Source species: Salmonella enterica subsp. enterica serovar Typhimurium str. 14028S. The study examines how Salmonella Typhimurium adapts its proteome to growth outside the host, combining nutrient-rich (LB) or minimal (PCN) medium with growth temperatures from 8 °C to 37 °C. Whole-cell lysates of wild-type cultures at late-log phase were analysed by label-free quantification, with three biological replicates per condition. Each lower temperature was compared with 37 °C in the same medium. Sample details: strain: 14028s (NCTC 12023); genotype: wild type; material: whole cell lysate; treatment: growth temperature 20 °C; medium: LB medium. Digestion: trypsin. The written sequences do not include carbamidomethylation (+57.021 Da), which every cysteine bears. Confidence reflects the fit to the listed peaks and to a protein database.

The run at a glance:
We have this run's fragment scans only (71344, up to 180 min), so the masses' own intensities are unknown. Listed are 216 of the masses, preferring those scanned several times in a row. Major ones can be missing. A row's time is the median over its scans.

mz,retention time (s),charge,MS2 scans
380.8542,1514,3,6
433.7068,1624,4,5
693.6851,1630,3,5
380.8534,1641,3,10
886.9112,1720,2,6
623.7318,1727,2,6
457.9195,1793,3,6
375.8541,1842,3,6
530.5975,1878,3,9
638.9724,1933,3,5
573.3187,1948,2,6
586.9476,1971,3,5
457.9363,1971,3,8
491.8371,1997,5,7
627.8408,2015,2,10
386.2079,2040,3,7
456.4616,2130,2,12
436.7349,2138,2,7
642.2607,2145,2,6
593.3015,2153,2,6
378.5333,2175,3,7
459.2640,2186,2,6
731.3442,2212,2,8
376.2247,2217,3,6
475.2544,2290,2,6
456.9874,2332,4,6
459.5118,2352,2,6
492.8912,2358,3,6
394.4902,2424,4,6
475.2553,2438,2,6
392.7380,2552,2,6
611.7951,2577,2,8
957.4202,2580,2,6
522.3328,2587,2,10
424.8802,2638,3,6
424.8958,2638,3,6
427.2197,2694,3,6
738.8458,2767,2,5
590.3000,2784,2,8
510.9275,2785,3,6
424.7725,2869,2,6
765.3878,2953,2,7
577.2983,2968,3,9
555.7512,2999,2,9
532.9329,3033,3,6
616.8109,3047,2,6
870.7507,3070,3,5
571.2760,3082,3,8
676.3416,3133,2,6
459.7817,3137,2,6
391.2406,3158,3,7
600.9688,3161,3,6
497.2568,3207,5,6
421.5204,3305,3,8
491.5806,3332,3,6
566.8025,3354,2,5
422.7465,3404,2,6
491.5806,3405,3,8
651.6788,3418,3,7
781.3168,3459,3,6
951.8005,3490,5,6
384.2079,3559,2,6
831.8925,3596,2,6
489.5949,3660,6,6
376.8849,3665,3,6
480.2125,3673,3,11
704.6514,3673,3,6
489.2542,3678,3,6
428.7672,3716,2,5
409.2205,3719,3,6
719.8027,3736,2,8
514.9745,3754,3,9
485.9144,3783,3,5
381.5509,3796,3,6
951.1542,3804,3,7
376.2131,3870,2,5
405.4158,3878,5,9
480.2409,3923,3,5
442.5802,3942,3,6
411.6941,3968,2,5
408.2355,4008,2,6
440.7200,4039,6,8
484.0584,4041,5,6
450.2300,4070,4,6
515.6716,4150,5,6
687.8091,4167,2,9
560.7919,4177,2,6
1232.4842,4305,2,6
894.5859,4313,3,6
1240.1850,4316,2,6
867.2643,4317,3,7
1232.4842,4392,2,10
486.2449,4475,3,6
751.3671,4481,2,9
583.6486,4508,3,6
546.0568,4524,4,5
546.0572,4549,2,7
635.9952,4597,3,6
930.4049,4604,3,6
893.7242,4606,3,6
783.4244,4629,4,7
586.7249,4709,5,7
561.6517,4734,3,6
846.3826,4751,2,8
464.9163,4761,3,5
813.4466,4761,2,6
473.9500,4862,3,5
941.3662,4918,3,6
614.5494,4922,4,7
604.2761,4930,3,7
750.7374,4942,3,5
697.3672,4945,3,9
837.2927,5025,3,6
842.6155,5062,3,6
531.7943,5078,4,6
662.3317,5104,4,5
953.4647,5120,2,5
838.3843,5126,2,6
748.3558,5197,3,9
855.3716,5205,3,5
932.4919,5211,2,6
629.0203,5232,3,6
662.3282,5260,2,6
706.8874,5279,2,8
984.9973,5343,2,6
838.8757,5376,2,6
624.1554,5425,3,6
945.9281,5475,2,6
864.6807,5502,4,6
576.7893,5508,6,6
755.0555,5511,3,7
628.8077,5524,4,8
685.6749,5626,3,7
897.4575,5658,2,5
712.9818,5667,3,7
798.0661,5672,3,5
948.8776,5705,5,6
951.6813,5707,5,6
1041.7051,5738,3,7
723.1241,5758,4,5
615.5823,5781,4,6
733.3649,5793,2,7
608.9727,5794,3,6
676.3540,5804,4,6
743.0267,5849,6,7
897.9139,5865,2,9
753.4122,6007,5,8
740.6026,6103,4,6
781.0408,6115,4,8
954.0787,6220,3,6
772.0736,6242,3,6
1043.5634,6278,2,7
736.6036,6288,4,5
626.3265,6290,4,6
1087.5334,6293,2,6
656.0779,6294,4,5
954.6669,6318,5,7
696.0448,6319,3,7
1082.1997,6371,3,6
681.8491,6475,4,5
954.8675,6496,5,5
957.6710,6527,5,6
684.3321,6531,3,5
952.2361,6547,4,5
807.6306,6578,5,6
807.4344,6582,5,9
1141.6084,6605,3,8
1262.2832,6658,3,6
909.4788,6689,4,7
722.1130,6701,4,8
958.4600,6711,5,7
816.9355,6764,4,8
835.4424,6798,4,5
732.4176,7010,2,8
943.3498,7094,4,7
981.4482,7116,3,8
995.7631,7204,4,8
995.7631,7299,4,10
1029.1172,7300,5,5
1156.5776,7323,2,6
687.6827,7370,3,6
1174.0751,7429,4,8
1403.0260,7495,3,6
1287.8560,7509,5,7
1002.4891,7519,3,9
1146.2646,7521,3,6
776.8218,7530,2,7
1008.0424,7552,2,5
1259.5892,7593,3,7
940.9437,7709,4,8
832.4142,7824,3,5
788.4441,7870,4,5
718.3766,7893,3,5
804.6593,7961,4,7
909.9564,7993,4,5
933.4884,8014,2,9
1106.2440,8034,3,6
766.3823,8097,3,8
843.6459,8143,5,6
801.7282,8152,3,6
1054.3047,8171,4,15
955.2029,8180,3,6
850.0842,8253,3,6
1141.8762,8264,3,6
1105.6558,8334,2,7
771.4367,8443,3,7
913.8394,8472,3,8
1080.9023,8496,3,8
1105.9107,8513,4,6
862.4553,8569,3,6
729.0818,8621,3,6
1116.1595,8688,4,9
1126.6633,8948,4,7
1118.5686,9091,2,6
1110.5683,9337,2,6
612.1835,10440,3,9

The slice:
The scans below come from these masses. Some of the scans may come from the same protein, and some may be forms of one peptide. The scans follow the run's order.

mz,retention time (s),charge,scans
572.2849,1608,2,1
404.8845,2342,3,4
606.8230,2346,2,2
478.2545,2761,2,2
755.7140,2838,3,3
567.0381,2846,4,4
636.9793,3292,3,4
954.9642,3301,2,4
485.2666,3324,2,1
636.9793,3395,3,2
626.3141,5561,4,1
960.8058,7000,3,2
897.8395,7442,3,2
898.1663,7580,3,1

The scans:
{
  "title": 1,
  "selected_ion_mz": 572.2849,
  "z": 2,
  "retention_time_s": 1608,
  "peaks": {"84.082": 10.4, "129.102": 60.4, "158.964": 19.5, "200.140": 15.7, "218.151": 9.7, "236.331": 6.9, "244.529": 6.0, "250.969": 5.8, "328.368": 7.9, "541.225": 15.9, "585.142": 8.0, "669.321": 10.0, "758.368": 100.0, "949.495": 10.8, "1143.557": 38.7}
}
Fragment annotation:
y2	218.151
y8	758.368
b7	669.321
y1-H2O	129.102
y2-H2O	200.140
prec	1143.557
int PADAAD	541.225
Imm-K-NH3	84.082
Best match: ADAKPADAADAK [good, 85%]
Source protein: Peptidyl-prolyl cis-trans isomerase (fkpA, A0A0F6B7Q0)

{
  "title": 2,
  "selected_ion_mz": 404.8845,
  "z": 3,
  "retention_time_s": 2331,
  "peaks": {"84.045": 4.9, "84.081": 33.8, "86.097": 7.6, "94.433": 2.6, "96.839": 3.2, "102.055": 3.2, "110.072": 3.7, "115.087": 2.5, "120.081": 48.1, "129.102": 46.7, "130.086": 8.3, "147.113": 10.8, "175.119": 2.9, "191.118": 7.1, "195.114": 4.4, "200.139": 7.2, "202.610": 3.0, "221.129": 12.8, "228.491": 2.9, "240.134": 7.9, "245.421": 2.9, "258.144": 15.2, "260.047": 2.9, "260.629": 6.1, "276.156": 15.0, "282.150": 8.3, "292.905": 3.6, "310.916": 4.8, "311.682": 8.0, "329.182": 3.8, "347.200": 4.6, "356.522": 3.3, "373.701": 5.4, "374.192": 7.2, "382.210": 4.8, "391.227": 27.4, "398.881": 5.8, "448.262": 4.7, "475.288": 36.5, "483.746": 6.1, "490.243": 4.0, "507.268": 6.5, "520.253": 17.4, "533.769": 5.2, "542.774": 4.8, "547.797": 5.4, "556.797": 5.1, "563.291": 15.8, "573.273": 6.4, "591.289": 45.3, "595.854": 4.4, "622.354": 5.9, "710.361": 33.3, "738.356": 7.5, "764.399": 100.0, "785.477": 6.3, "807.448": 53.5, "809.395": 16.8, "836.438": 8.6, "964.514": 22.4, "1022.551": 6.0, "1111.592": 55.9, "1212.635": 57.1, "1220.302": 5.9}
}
Fragment annotation:
y1	147.113
y2	276.156
y4	475.288
y5	622.354
y5++	311.682
y6++	347.200
y8	964.514
y9	1111.592
b4	520.253
b4++	260.629
b5	591.289
b6	738.356
b7	809.395
b9++	533.769
y1-H2O	129.102
y1-NH3	130.086
y2-H2O	258.144
b5-H2O	573.273
a2	221.129
a5	563.291
a6	710.361
prec-H2O+++	398.881
prec	1212.635
int AKE	329.182
int FRDA	490.243
Imm-E-H2O	84.045
Imm-K-NH3	84.081
Imm-E	102.055
Imm-F	120.081
Best match: TFRDAFAKEK [firm, 99%]
Source protein: Peptidyl-prolyl cis-trans isomerase (fkpA, A0A0F6B7Q0)

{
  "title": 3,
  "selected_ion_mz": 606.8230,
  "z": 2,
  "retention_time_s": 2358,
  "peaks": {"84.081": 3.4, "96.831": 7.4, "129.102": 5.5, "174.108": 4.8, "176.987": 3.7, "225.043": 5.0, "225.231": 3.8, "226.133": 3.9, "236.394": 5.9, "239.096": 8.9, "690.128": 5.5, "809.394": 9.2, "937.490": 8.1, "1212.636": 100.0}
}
Fragment annotation:
b7	809.394
b8	937.490
y1-H2O	129.102
prec	1212.636
Imm-K-NH3	84.081
Best match: TFRDAFAKEK [tentative, 60%]
Source protein: Peptidyl-prolyl cis-trans isomerase (fkpA, A0A0F6B7Q0), if the peptide is right

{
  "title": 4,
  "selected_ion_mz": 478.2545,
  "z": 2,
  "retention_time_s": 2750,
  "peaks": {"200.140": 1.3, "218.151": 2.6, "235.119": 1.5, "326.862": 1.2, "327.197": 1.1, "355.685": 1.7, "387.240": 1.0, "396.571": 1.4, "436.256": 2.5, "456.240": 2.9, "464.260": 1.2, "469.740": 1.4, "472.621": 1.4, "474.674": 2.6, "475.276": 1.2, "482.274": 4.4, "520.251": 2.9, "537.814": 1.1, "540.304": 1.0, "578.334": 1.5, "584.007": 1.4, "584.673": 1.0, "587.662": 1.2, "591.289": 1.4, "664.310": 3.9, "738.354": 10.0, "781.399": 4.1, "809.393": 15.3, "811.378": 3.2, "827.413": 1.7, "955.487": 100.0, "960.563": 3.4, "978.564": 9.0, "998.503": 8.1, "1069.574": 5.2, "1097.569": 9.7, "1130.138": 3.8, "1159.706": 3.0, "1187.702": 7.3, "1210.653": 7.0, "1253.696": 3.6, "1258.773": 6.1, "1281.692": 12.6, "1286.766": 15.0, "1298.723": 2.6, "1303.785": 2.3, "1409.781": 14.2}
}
Against scan 2, the neutral mass is about 257.14 Da lighter. The peaks in common include that scan's b4, b5, b6 and b7. Moved by the same mass: scan 2's y4 to 218.151 (y2 here).
Fragment annotation:
y2	218.151
y4	436.256
b4	520.251
b5	591.289
b6	738.354
b7	809.393
y2-H2O	200.140
a7	781.399
prec-NH3++	469.740
Best match: TFRDAFAK [good, 90%]
Source protein: Peptidyl-prolyl cis-trans isomerase (fkpA, A0A0F6B7Q0)
Likely interfering peptide: REEIERGQVLAKPGTIKPHTK, 5+, precursor 478.28. Ions: y4 482.274, b8 998.503, b9 1097.569, b10 1210.653, b11 1281.692, b12 1409.781

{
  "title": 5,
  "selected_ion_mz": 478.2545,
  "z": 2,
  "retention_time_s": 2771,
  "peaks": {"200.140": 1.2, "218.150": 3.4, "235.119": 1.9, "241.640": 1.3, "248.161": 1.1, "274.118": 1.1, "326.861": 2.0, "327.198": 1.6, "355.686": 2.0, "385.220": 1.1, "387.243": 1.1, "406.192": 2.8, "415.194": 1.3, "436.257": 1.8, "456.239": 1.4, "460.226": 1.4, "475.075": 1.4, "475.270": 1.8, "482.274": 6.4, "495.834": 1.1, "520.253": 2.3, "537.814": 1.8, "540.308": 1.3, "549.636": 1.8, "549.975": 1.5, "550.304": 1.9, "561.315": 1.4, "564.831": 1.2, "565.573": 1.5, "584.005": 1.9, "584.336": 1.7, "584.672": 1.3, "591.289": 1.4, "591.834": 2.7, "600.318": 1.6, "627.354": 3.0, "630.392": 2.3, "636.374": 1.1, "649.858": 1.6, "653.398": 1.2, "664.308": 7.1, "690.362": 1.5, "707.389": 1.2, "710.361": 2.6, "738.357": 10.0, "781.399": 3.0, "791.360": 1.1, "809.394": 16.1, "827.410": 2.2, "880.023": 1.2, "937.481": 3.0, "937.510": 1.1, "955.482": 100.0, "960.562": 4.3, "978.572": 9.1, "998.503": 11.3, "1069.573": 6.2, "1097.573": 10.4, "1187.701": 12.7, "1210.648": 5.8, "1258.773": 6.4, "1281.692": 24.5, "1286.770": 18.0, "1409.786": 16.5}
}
Same precursor as scan 4 and at about the same time. Shared peaks include that scan's b4, b5, b6, b7, y2 and y4.
Fragment annotation:
y2	218.150
y4	436.257
y6	707.389
b4	520.253
b5	591.289
b6	738.357
b7	809.394
y2-H2O	200.140
y6-NH3	690.362
a6	710.361
a7	781.399
Best match: TFRDAFAK [good, 90%]
Source protein: Peptidyl-prolyl cis-trans isomerase (fkpA, A0A0F6B7Q0)
Likely interfering peptide: REEIERGQVLAKPGTIKPHTK, 5+, precursor 478.28. Ions: y2 248.161, y3 385.220, b3 415.194, y4 482.274, y9 978.572, b8 998.503, b9 1097.573, b10 1210.648, b11 1281.692, b12 1409.786

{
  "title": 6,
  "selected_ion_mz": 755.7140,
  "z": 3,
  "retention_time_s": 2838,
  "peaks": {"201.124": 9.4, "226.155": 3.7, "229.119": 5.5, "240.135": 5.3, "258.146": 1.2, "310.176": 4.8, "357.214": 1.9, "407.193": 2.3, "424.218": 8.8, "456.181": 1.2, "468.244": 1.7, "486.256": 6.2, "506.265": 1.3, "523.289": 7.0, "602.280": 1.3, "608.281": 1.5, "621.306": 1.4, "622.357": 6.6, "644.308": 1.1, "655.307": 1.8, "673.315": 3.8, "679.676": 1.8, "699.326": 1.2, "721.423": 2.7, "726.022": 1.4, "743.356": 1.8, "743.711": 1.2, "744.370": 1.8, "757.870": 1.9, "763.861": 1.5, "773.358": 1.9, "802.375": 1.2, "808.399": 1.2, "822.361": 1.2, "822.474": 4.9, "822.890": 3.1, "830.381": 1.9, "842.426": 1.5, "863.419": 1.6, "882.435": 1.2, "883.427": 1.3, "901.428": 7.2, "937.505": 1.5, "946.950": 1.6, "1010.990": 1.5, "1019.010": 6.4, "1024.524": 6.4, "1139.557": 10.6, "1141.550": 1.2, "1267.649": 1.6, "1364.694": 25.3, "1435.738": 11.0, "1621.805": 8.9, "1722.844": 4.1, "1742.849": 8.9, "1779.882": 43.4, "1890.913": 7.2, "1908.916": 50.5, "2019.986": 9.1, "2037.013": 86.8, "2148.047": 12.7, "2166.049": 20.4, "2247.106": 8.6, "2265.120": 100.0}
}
Fragment annotation:
y2	310.176
y3	424.218
y4	523.289
y5	622.357
y6	721.423
y7	822.474
y8	937.505
y9	1024.524
y10	1139.557
y11	1267.649
y12	1364.694
y13	1435.738
y15	1621.805
y16	1722.844
y17	1779.882
y18	1908.916
y19	2037.013
y19++	1019.010
y19+++	679.676
y20	2166.049
b2	229.119
b3	357.214
b4	486.256
b8	830.381
b9	901.428
b12++	621.306
b17	1742.849
y3-NH3	407.193
y4-NH3	506.265
y18-H2O	1890.913
y19-NH3	2019.986
y20-H2O	2148.047
b4-H2O	468.244
b9-H2O	883.427
b15-H2O++	763.861
b17-NH3++	863.419
a2	201.124
prec	2265.120
int PK	226.155
int EK-H2O	240.135
int EK	258.146
Best match: VEKEGTGEAPKDSDTVVVNYK [firm, 99%]
Source protein: Peptidyl-prolyl cis-trans isomerase (fkpA, A0A0F6B7Q0)

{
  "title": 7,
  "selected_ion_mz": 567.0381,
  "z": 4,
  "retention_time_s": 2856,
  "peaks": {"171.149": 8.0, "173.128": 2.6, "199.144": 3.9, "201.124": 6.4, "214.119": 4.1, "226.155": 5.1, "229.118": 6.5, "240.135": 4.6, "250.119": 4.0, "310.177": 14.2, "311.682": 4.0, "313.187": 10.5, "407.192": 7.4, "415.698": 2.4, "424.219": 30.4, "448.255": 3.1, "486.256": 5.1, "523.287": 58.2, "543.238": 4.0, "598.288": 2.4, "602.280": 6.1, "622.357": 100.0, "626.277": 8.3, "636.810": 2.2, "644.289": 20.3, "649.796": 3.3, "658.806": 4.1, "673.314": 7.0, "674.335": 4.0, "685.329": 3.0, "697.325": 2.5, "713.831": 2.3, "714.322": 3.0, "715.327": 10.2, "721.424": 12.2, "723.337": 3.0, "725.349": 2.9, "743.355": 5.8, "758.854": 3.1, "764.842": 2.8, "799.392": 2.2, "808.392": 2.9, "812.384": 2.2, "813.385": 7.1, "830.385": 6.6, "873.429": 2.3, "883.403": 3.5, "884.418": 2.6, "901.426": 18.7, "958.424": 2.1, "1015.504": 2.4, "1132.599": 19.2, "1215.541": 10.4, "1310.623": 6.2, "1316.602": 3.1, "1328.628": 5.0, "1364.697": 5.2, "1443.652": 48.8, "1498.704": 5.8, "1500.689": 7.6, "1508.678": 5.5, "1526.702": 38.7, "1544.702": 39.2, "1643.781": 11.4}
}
Same neutral mass as scan 6, in a different charge state and at about the same time. Recurring here: scan 6's b8, b9, y2, y3, y4, y5, y6 and y12.
Fragment annotation:
y2	310.177
y3	424.219
y4	523.287
y5	622.357
y5++	311.682
y6	721.424
y12	1364.697
b2	229.118
b4	486.256
b8	830.385
b8++	415.698
b9	901.426
b13	1328.628
b14	1443.652
b15	1544.702
b16	1643.781
y3-NH3	407.192
y12-NH3++	674.335
b8-H2O	812.384
b13-H2O	1310.623
b15-H2O	1526.702
b16-H2O++	813.385
a2	201.124
a9	873.429
int VV-CO	171.149
int VV	199.144
int VN	214.119
int PK	226.155
int VVN	313.187
int PKDSD	543.238
int PKDSDT	644.289
Best match: VEKEGTGEAPKDSDTVVVNYK [firm, 99%]
Source protein: Peptidyl-prolyl cis-trans isomerase (fkpA, A0A0F6B7Q0)

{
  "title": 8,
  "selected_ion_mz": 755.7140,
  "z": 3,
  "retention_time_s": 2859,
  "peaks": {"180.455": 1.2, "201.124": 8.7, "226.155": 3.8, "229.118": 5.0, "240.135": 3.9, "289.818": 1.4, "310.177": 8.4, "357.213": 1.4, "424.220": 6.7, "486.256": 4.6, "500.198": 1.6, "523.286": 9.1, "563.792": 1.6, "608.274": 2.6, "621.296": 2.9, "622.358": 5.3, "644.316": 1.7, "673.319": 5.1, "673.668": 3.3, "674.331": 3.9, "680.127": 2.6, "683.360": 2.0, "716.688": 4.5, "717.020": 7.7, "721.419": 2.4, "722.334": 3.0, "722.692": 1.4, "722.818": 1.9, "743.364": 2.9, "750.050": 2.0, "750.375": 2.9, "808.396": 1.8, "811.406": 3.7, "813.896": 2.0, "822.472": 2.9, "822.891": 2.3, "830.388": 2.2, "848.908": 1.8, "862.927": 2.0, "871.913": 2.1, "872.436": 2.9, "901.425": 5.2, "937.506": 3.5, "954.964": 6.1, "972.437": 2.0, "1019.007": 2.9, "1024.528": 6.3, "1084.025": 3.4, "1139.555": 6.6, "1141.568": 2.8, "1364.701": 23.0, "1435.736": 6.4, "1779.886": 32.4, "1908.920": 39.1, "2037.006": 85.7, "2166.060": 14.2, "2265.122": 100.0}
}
Same precursor as scan 6 and at about the same time. Shared peaks include scan 6's y10, y12, y13, y17, y18, y19, y19++ and y20.
Fragment annotation:
y2	310.177
y3	424.220
y4	523.286
y5	622.358
y6	721.419
y7	822.472
y8	937.506
y9	1024.528
y10	1139.555
y12	1364.701
y13	1435.736
y15++	811.406
y17	1779.886
y18	1908.920
y18++	954.964
y19	2037.006
y19++	1019.007
y20	2166.060
y20+++	722.692
b2	229.118
b3	357.213
b4	486.256
b6	644.316
b8	830.388
b9	901.425
b11++	563.792
b12++	621.296
b14++	722.334
b17++	871.913
b17-H2O++	862.927
a2	201.124
prec	2265.122
int PK	226.155
Best match: VEKEGTGEAPKDSDTVVVNYK [firm, 99%]
Source protein: Peptidyl-prolyl cis-trans isomerase (fkpA, A0A0F6B7Q0)

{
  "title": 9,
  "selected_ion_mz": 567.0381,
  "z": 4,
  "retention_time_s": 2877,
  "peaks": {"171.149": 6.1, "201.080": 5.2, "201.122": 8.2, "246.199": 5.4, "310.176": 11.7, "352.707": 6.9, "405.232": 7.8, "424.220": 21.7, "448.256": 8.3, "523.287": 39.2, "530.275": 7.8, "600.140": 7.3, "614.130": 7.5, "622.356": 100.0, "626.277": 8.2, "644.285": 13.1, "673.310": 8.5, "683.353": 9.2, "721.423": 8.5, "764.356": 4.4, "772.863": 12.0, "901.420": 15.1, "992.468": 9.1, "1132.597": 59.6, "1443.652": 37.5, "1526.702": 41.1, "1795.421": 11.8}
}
The same precursor as scan 7 and at about the same time. Recurring here: that scan's b9, b14, y2, y3, y4, y5 and y6.
Fragment annotation:
y2	310.176
y3	424.220
y4	523.287
y5	622.356
y6	721.423
b9	901.420
b14	1443.652
b15++	772.863
y6-NH3++	352.707
b15-H2O	1526.702
a2	201.122
int PKDSDT	644.285
Best match: VEKEGTGEAPKDSDTVVVNYK [good, 90%]
Source protein: Peptidyl-prolyl cis-trans isomerase (fkpA, A0A0F6B7Q0)

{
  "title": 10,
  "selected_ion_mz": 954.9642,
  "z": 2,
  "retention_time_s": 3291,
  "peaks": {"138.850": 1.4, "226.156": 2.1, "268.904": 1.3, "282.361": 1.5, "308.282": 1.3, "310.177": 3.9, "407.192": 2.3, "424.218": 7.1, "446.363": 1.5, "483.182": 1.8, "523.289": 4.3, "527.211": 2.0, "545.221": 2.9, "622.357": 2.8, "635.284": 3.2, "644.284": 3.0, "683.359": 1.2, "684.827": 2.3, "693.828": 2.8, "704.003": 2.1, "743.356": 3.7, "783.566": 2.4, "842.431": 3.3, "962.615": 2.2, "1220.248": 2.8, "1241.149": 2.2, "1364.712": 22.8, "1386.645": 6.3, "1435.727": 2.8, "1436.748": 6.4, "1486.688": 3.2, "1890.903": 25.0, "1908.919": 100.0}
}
Against scan 6, the neutral mass is about 356.21 Da lighter. Recurring here: scan 6's y2, y3, y4, y5, y12 and y13. Moved by the same mass: that scan's b9 to 545.221 (b6 here), b17 to 1386.645 (b14 here).
Fragment annotation:
y2	310.177
y3	424.218
y4	523.289
y5	622.357
y12	1364.712
y13	1435.727
b6	545.221
b13++	644.284
b14	1386.645
b14++	693.828
b15++	743.356
y3-NH3	407.192
b6-H2O	527.211
b13-H2O++	635.284
b14-H2O++	684.827
prec	1908.919
Best match: EGTGEAPKDSDTVVVNYK [good, 90%]
Source protein: Peptidyl-prolyl cis-trans isomerase (fkpA, A0A0F6B7Q0)

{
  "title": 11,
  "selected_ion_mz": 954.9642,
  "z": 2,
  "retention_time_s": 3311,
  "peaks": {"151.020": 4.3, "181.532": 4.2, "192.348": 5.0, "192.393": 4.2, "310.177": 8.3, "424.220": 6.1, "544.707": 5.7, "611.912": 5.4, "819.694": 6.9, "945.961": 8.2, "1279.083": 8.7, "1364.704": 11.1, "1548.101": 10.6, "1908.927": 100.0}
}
Same precursor as scan 10 and at about the same time. The peaks in common include scan 10's y2, y3 and y12.
Fragment annotation:
y2	310.177
y3	424.220
y12	1364.704
prec-H2O++	945.961
prec	1908.927
Best match: EGTGEAPKDSDTVVVNYK [tentative, 60%]
Source protein: Peptidyl-prolyl cis-trans isomerase (fkpA, A0A0F6B7Q0), if the peptide is right

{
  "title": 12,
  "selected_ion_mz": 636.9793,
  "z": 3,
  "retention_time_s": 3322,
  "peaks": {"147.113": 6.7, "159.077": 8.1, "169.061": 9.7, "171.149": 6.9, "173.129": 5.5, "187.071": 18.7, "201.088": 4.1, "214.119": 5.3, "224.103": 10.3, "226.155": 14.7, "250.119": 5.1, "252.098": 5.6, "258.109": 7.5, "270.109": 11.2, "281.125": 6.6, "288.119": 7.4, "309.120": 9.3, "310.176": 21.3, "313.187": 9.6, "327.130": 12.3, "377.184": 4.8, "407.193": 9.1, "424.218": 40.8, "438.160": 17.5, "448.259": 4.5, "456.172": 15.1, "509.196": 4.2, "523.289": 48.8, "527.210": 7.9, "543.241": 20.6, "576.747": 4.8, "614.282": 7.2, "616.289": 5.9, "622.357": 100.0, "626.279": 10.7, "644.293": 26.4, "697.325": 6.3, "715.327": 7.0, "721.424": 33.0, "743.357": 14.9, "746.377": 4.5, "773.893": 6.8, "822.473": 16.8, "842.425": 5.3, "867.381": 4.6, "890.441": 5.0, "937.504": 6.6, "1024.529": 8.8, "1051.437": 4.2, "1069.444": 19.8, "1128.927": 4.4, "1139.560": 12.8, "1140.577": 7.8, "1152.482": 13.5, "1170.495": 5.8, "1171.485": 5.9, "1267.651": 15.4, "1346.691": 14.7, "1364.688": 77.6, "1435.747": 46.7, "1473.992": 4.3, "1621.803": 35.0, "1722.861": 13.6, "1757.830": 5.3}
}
The same neutral mass as scan 10, at another charge. Recurring here: scan 10's b13++, b15++, y2, y3, y4, y5 and y13.
Fragment annotation:
y1	147.113
y2	310.176
y3	424.218
y4	523.289
y5	622.357
y6	721.424
y7	822.473
y8	937.504
y9	1024.529
y10	1139.560
y11	1267.651
y13	1435.747
y15	1621.803
y16	1722.861
y17++	890.441
b2	187.071
b3	288.119
b13++	644.293
b15++	743.357
y3-NH3	407.193
y12-H2O	1346.691
y14-H2O++	773.893
b2-H2O	169.061
b3-H2O	270.109
b4-H2O	327.130
b5-H2O	456.172
b6-H2O	527.210
b9-H2O	867.381
b11-H2O	1069.444
b12-H2O	1170.495
b12-NH3	1171.485
a2	159.077
int EA	201.088
int VN	214.119
int PK	226.155
int GEA	258.109
int VVN	313.187
int VNY	377.184
int PKDSD	543.241
Best match: EGTGEAPKDSDTVVVNYK [firm, 99%]
Source protein: Peptidyl-prolyl cis-trans isomerase (fkpA, A0A0F6B7Q0)

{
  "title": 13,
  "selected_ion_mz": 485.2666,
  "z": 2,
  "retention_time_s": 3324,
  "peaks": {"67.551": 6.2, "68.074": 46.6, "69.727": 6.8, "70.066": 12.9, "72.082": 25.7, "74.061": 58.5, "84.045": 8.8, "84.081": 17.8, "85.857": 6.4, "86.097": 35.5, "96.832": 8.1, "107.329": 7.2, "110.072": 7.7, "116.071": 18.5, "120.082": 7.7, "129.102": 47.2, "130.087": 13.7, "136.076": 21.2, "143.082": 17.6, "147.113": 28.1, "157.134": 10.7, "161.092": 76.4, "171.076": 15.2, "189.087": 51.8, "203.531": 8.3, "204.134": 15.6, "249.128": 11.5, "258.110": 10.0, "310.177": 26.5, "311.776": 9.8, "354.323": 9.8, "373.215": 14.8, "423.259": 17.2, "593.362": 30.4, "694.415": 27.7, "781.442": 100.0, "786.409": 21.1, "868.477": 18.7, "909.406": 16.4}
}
Fragment annotation:
y1	147.113
y2	310.177
y3	423.259
y5	593.362
y6	694.415
y7	781.442
y8	868.477
b2	189.087
y1-H2O	129.102
y1-NH3	130.087
b2-H2O	171.076
b3-H2O	258.110
a1	74.061
a2	161.092
Imm-K-NH3	84.081
Imm-L/I	86.097
Imm-Y	136.076
Best match: TSSTGLLYK [firm, 99%]
Source protein: Peptidyl-prolyl cis-trans isomerase (fkpA, A0A0F6B7Q0)

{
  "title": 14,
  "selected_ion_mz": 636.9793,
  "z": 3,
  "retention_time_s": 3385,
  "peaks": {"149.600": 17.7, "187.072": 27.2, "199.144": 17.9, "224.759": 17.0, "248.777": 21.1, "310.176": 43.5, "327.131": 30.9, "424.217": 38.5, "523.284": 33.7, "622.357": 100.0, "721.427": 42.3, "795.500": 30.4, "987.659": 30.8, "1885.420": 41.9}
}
The same precursor as scan 12. Shared peaks include scan 12's b2, y2, y3, y4, y5 and y6.
Fragment annotation:
y2	310.176
y3	424.217
y4	523.284
y5	622.357
y6	721.427
b2	187.072
b4-H2O	327.131
int VV	199.144
Best match: EGTGEAPKDSDTVVVNYK [good, 90%]
Source protein: Peptidyl-prolyl cis-trans isomerase (fkpA, A0A0F6B7Q0)

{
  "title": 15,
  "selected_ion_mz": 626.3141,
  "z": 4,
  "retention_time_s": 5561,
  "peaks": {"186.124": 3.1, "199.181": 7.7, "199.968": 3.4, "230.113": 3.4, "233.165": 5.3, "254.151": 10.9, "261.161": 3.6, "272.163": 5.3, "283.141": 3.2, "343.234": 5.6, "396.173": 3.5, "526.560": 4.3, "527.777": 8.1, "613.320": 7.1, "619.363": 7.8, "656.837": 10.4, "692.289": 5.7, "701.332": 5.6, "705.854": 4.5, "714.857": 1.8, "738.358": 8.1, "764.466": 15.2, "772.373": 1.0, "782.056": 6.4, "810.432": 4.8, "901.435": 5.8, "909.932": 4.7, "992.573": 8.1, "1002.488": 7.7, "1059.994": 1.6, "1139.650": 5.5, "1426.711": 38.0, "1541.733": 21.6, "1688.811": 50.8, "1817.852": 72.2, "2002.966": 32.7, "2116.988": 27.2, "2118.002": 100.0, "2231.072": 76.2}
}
Fragment annotation:
y5	619.363
y10++	613.320
y11++	656.837
y12	1426.711
y14	1688.811
y15	1817.852
y17	2002.966
y18	2118.002
y19	2231.072
y20+++	782.056
b3	272.163
b14	1541.733
b3-H2O	254.151
int GK	186.124
Best match: GTLIDGKEFDNSYTRGEPLSFR [firm, 99%]
Source protein: Peptidyl-prolyl cis-trans isomerase (fkpA, A0A0F6B7Q0)

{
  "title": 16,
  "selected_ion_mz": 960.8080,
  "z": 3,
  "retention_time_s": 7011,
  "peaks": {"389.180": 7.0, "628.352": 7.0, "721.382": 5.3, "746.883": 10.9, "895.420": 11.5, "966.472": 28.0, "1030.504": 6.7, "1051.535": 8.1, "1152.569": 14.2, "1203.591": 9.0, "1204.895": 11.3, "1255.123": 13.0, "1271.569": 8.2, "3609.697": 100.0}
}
Fragment annotation: nothing assigned
Best match: not identified

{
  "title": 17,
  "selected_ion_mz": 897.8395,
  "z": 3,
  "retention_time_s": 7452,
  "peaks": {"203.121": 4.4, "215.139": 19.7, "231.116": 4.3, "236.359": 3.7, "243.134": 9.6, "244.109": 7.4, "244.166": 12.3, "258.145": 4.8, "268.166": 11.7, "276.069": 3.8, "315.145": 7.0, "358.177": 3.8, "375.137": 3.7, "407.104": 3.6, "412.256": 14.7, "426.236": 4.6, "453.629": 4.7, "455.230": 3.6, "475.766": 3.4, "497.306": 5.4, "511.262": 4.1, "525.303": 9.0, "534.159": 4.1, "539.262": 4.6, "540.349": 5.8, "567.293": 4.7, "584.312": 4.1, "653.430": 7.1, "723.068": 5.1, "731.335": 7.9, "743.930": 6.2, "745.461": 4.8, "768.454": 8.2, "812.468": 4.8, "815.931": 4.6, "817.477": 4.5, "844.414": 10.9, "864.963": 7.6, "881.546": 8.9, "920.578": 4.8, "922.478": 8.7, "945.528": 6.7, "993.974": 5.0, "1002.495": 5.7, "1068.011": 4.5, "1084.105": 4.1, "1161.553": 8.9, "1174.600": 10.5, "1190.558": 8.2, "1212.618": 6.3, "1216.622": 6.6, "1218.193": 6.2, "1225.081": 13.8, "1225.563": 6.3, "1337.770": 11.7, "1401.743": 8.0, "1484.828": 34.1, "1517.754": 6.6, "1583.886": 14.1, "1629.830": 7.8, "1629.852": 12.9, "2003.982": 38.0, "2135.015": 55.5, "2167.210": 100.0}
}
Fragment annotation:
y2	244.166
y4	412.256
y5	540.349
y6	653.430
y8	881.546
y12	1337.770
y13	1484.828
y20	2167.210
y20++	1084.105
b3	258.145
b6	525.303
a6	497.306
int PGI	268.166
Best match: TGVPGIPANSTLVFDVELLDIKPAPK [good, 90%]
Source protein: Peptidyl-prolyl cis-trans isomerase (fkpA, A0A0F6B7Q0)
Likely interfering peptide: ELAGWMCDVLDNINDEATIERVK, 3+, precursor 897.76. Ions: b2 243.134, y6 745.461, y10 1174.600, y12 1401.743, y14 1629.852, y17 2003.982, y18 2135.015

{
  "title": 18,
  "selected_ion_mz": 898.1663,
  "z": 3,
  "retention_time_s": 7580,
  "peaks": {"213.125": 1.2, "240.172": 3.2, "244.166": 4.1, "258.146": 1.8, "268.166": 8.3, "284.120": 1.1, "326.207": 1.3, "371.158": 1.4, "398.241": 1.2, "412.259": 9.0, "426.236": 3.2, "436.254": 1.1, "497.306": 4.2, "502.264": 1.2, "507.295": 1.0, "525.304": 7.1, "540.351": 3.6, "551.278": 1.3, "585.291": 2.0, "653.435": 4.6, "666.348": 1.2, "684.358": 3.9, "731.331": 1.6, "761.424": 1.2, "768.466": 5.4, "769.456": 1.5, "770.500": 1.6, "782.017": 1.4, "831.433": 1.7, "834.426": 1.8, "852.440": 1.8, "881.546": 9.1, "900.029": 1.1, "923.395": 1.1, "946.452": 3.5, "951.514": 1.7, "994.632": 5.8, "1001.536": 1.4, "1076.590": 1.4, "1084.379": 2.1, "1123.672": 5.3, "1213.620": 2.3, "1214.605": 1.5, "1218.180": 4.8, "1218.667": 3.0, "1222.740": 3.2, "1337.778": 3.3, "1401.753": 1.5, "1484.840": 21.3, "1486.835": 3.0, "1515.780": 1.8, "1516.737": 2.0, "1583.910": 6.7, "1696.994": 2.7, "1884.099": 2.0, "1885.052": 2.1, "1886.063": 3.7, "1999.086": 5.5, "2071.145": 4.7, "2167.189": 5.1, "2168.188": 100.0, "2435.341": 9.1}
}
Against scan 17, this peptide measures about 0.98 Da heavier. Shared peaks include that scan's b6, y2, y4, y5, y6, y8, y12 and y13. Shifted by that mass: scan 17's y20 to 2168.188.
Fragment annotation:
y2	244.166
y4	412.259
y5	540.351
y6	653.435
y7	768.466
y8	881.546
y9	994.632
y10	1123.672
y11	1222.740
y12	1337.778
y13	1484.840
y14	1583.910
y15	1696.994
y17	1885.052
y19	2071.145
y20	2168.188
y23	2435.341
y23++	1218.180
b3	258.146
b6	525.304
b6-H2O	507.295
a6	497.306
int PGI	268.166
int PAN(+0.98)S	371.158
int PGIPA	436.254
int PAN(+0.98)STL	585.291
y17 isotope	1886.063
Best match: TGVPGIPAN(+0.98)STLVFDVELLDIKPAPK [good, 85%]
Source protein: Peptidyl-prolyl cis-trans isomerase (fkpA, A0A0F6B7Q0)

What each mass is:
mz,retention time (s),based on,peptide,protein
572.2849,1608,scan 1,ADAKPADAADAK,fkpA
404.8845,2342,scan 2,TFRDAFAKEK,fkpA
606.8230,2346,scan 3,TFRDAFAKEK (uncertain),"fkpA, if the peptide is right"
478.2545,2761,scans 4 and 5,TFRDAFAK,fkpA
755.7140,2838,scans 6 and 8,VEKEGTGEAPKDSDTVVVNYK,fkpA
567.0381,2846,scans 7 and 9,VEKEGTGEAPKDSDTVVVNYK,fkpA
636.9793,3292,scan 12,EGTGEAPKDSDTVVVNYK,fkpA
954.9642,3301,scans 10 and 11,EGTGEAPKDSDTVVVNYK,fkpA
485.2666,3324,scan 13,TSSTGLLYK,fkpA
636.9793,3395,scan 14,EGTGEAPKDSDTVVVNYK,fkpA
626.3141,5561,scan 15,GTLIDGKEFDNSYTRGEPLSFR,fkpA
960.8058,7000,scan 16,unlabelled,-
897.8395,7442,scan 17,TGVPGIPANSTLVFDVELLDIKPAPK,fkpA
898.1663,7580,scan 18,TGVPGIPAN(+0.98)STLVFDVELLDIKPAPK,fkpA

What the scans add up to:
- Scans 1, 2, 4, 5, 6, 7, 8, 9, 10, 12, 13, 14, 15, 17 and 18: 8 peptides of Peptidyl-prolyl cis-trans isomerase (fkpA, A0A0F6B7Q0). These scans cover residues 130-139, 143-194 and 228-265 of its 272 residues. Scans 3 and 11 may belong here too.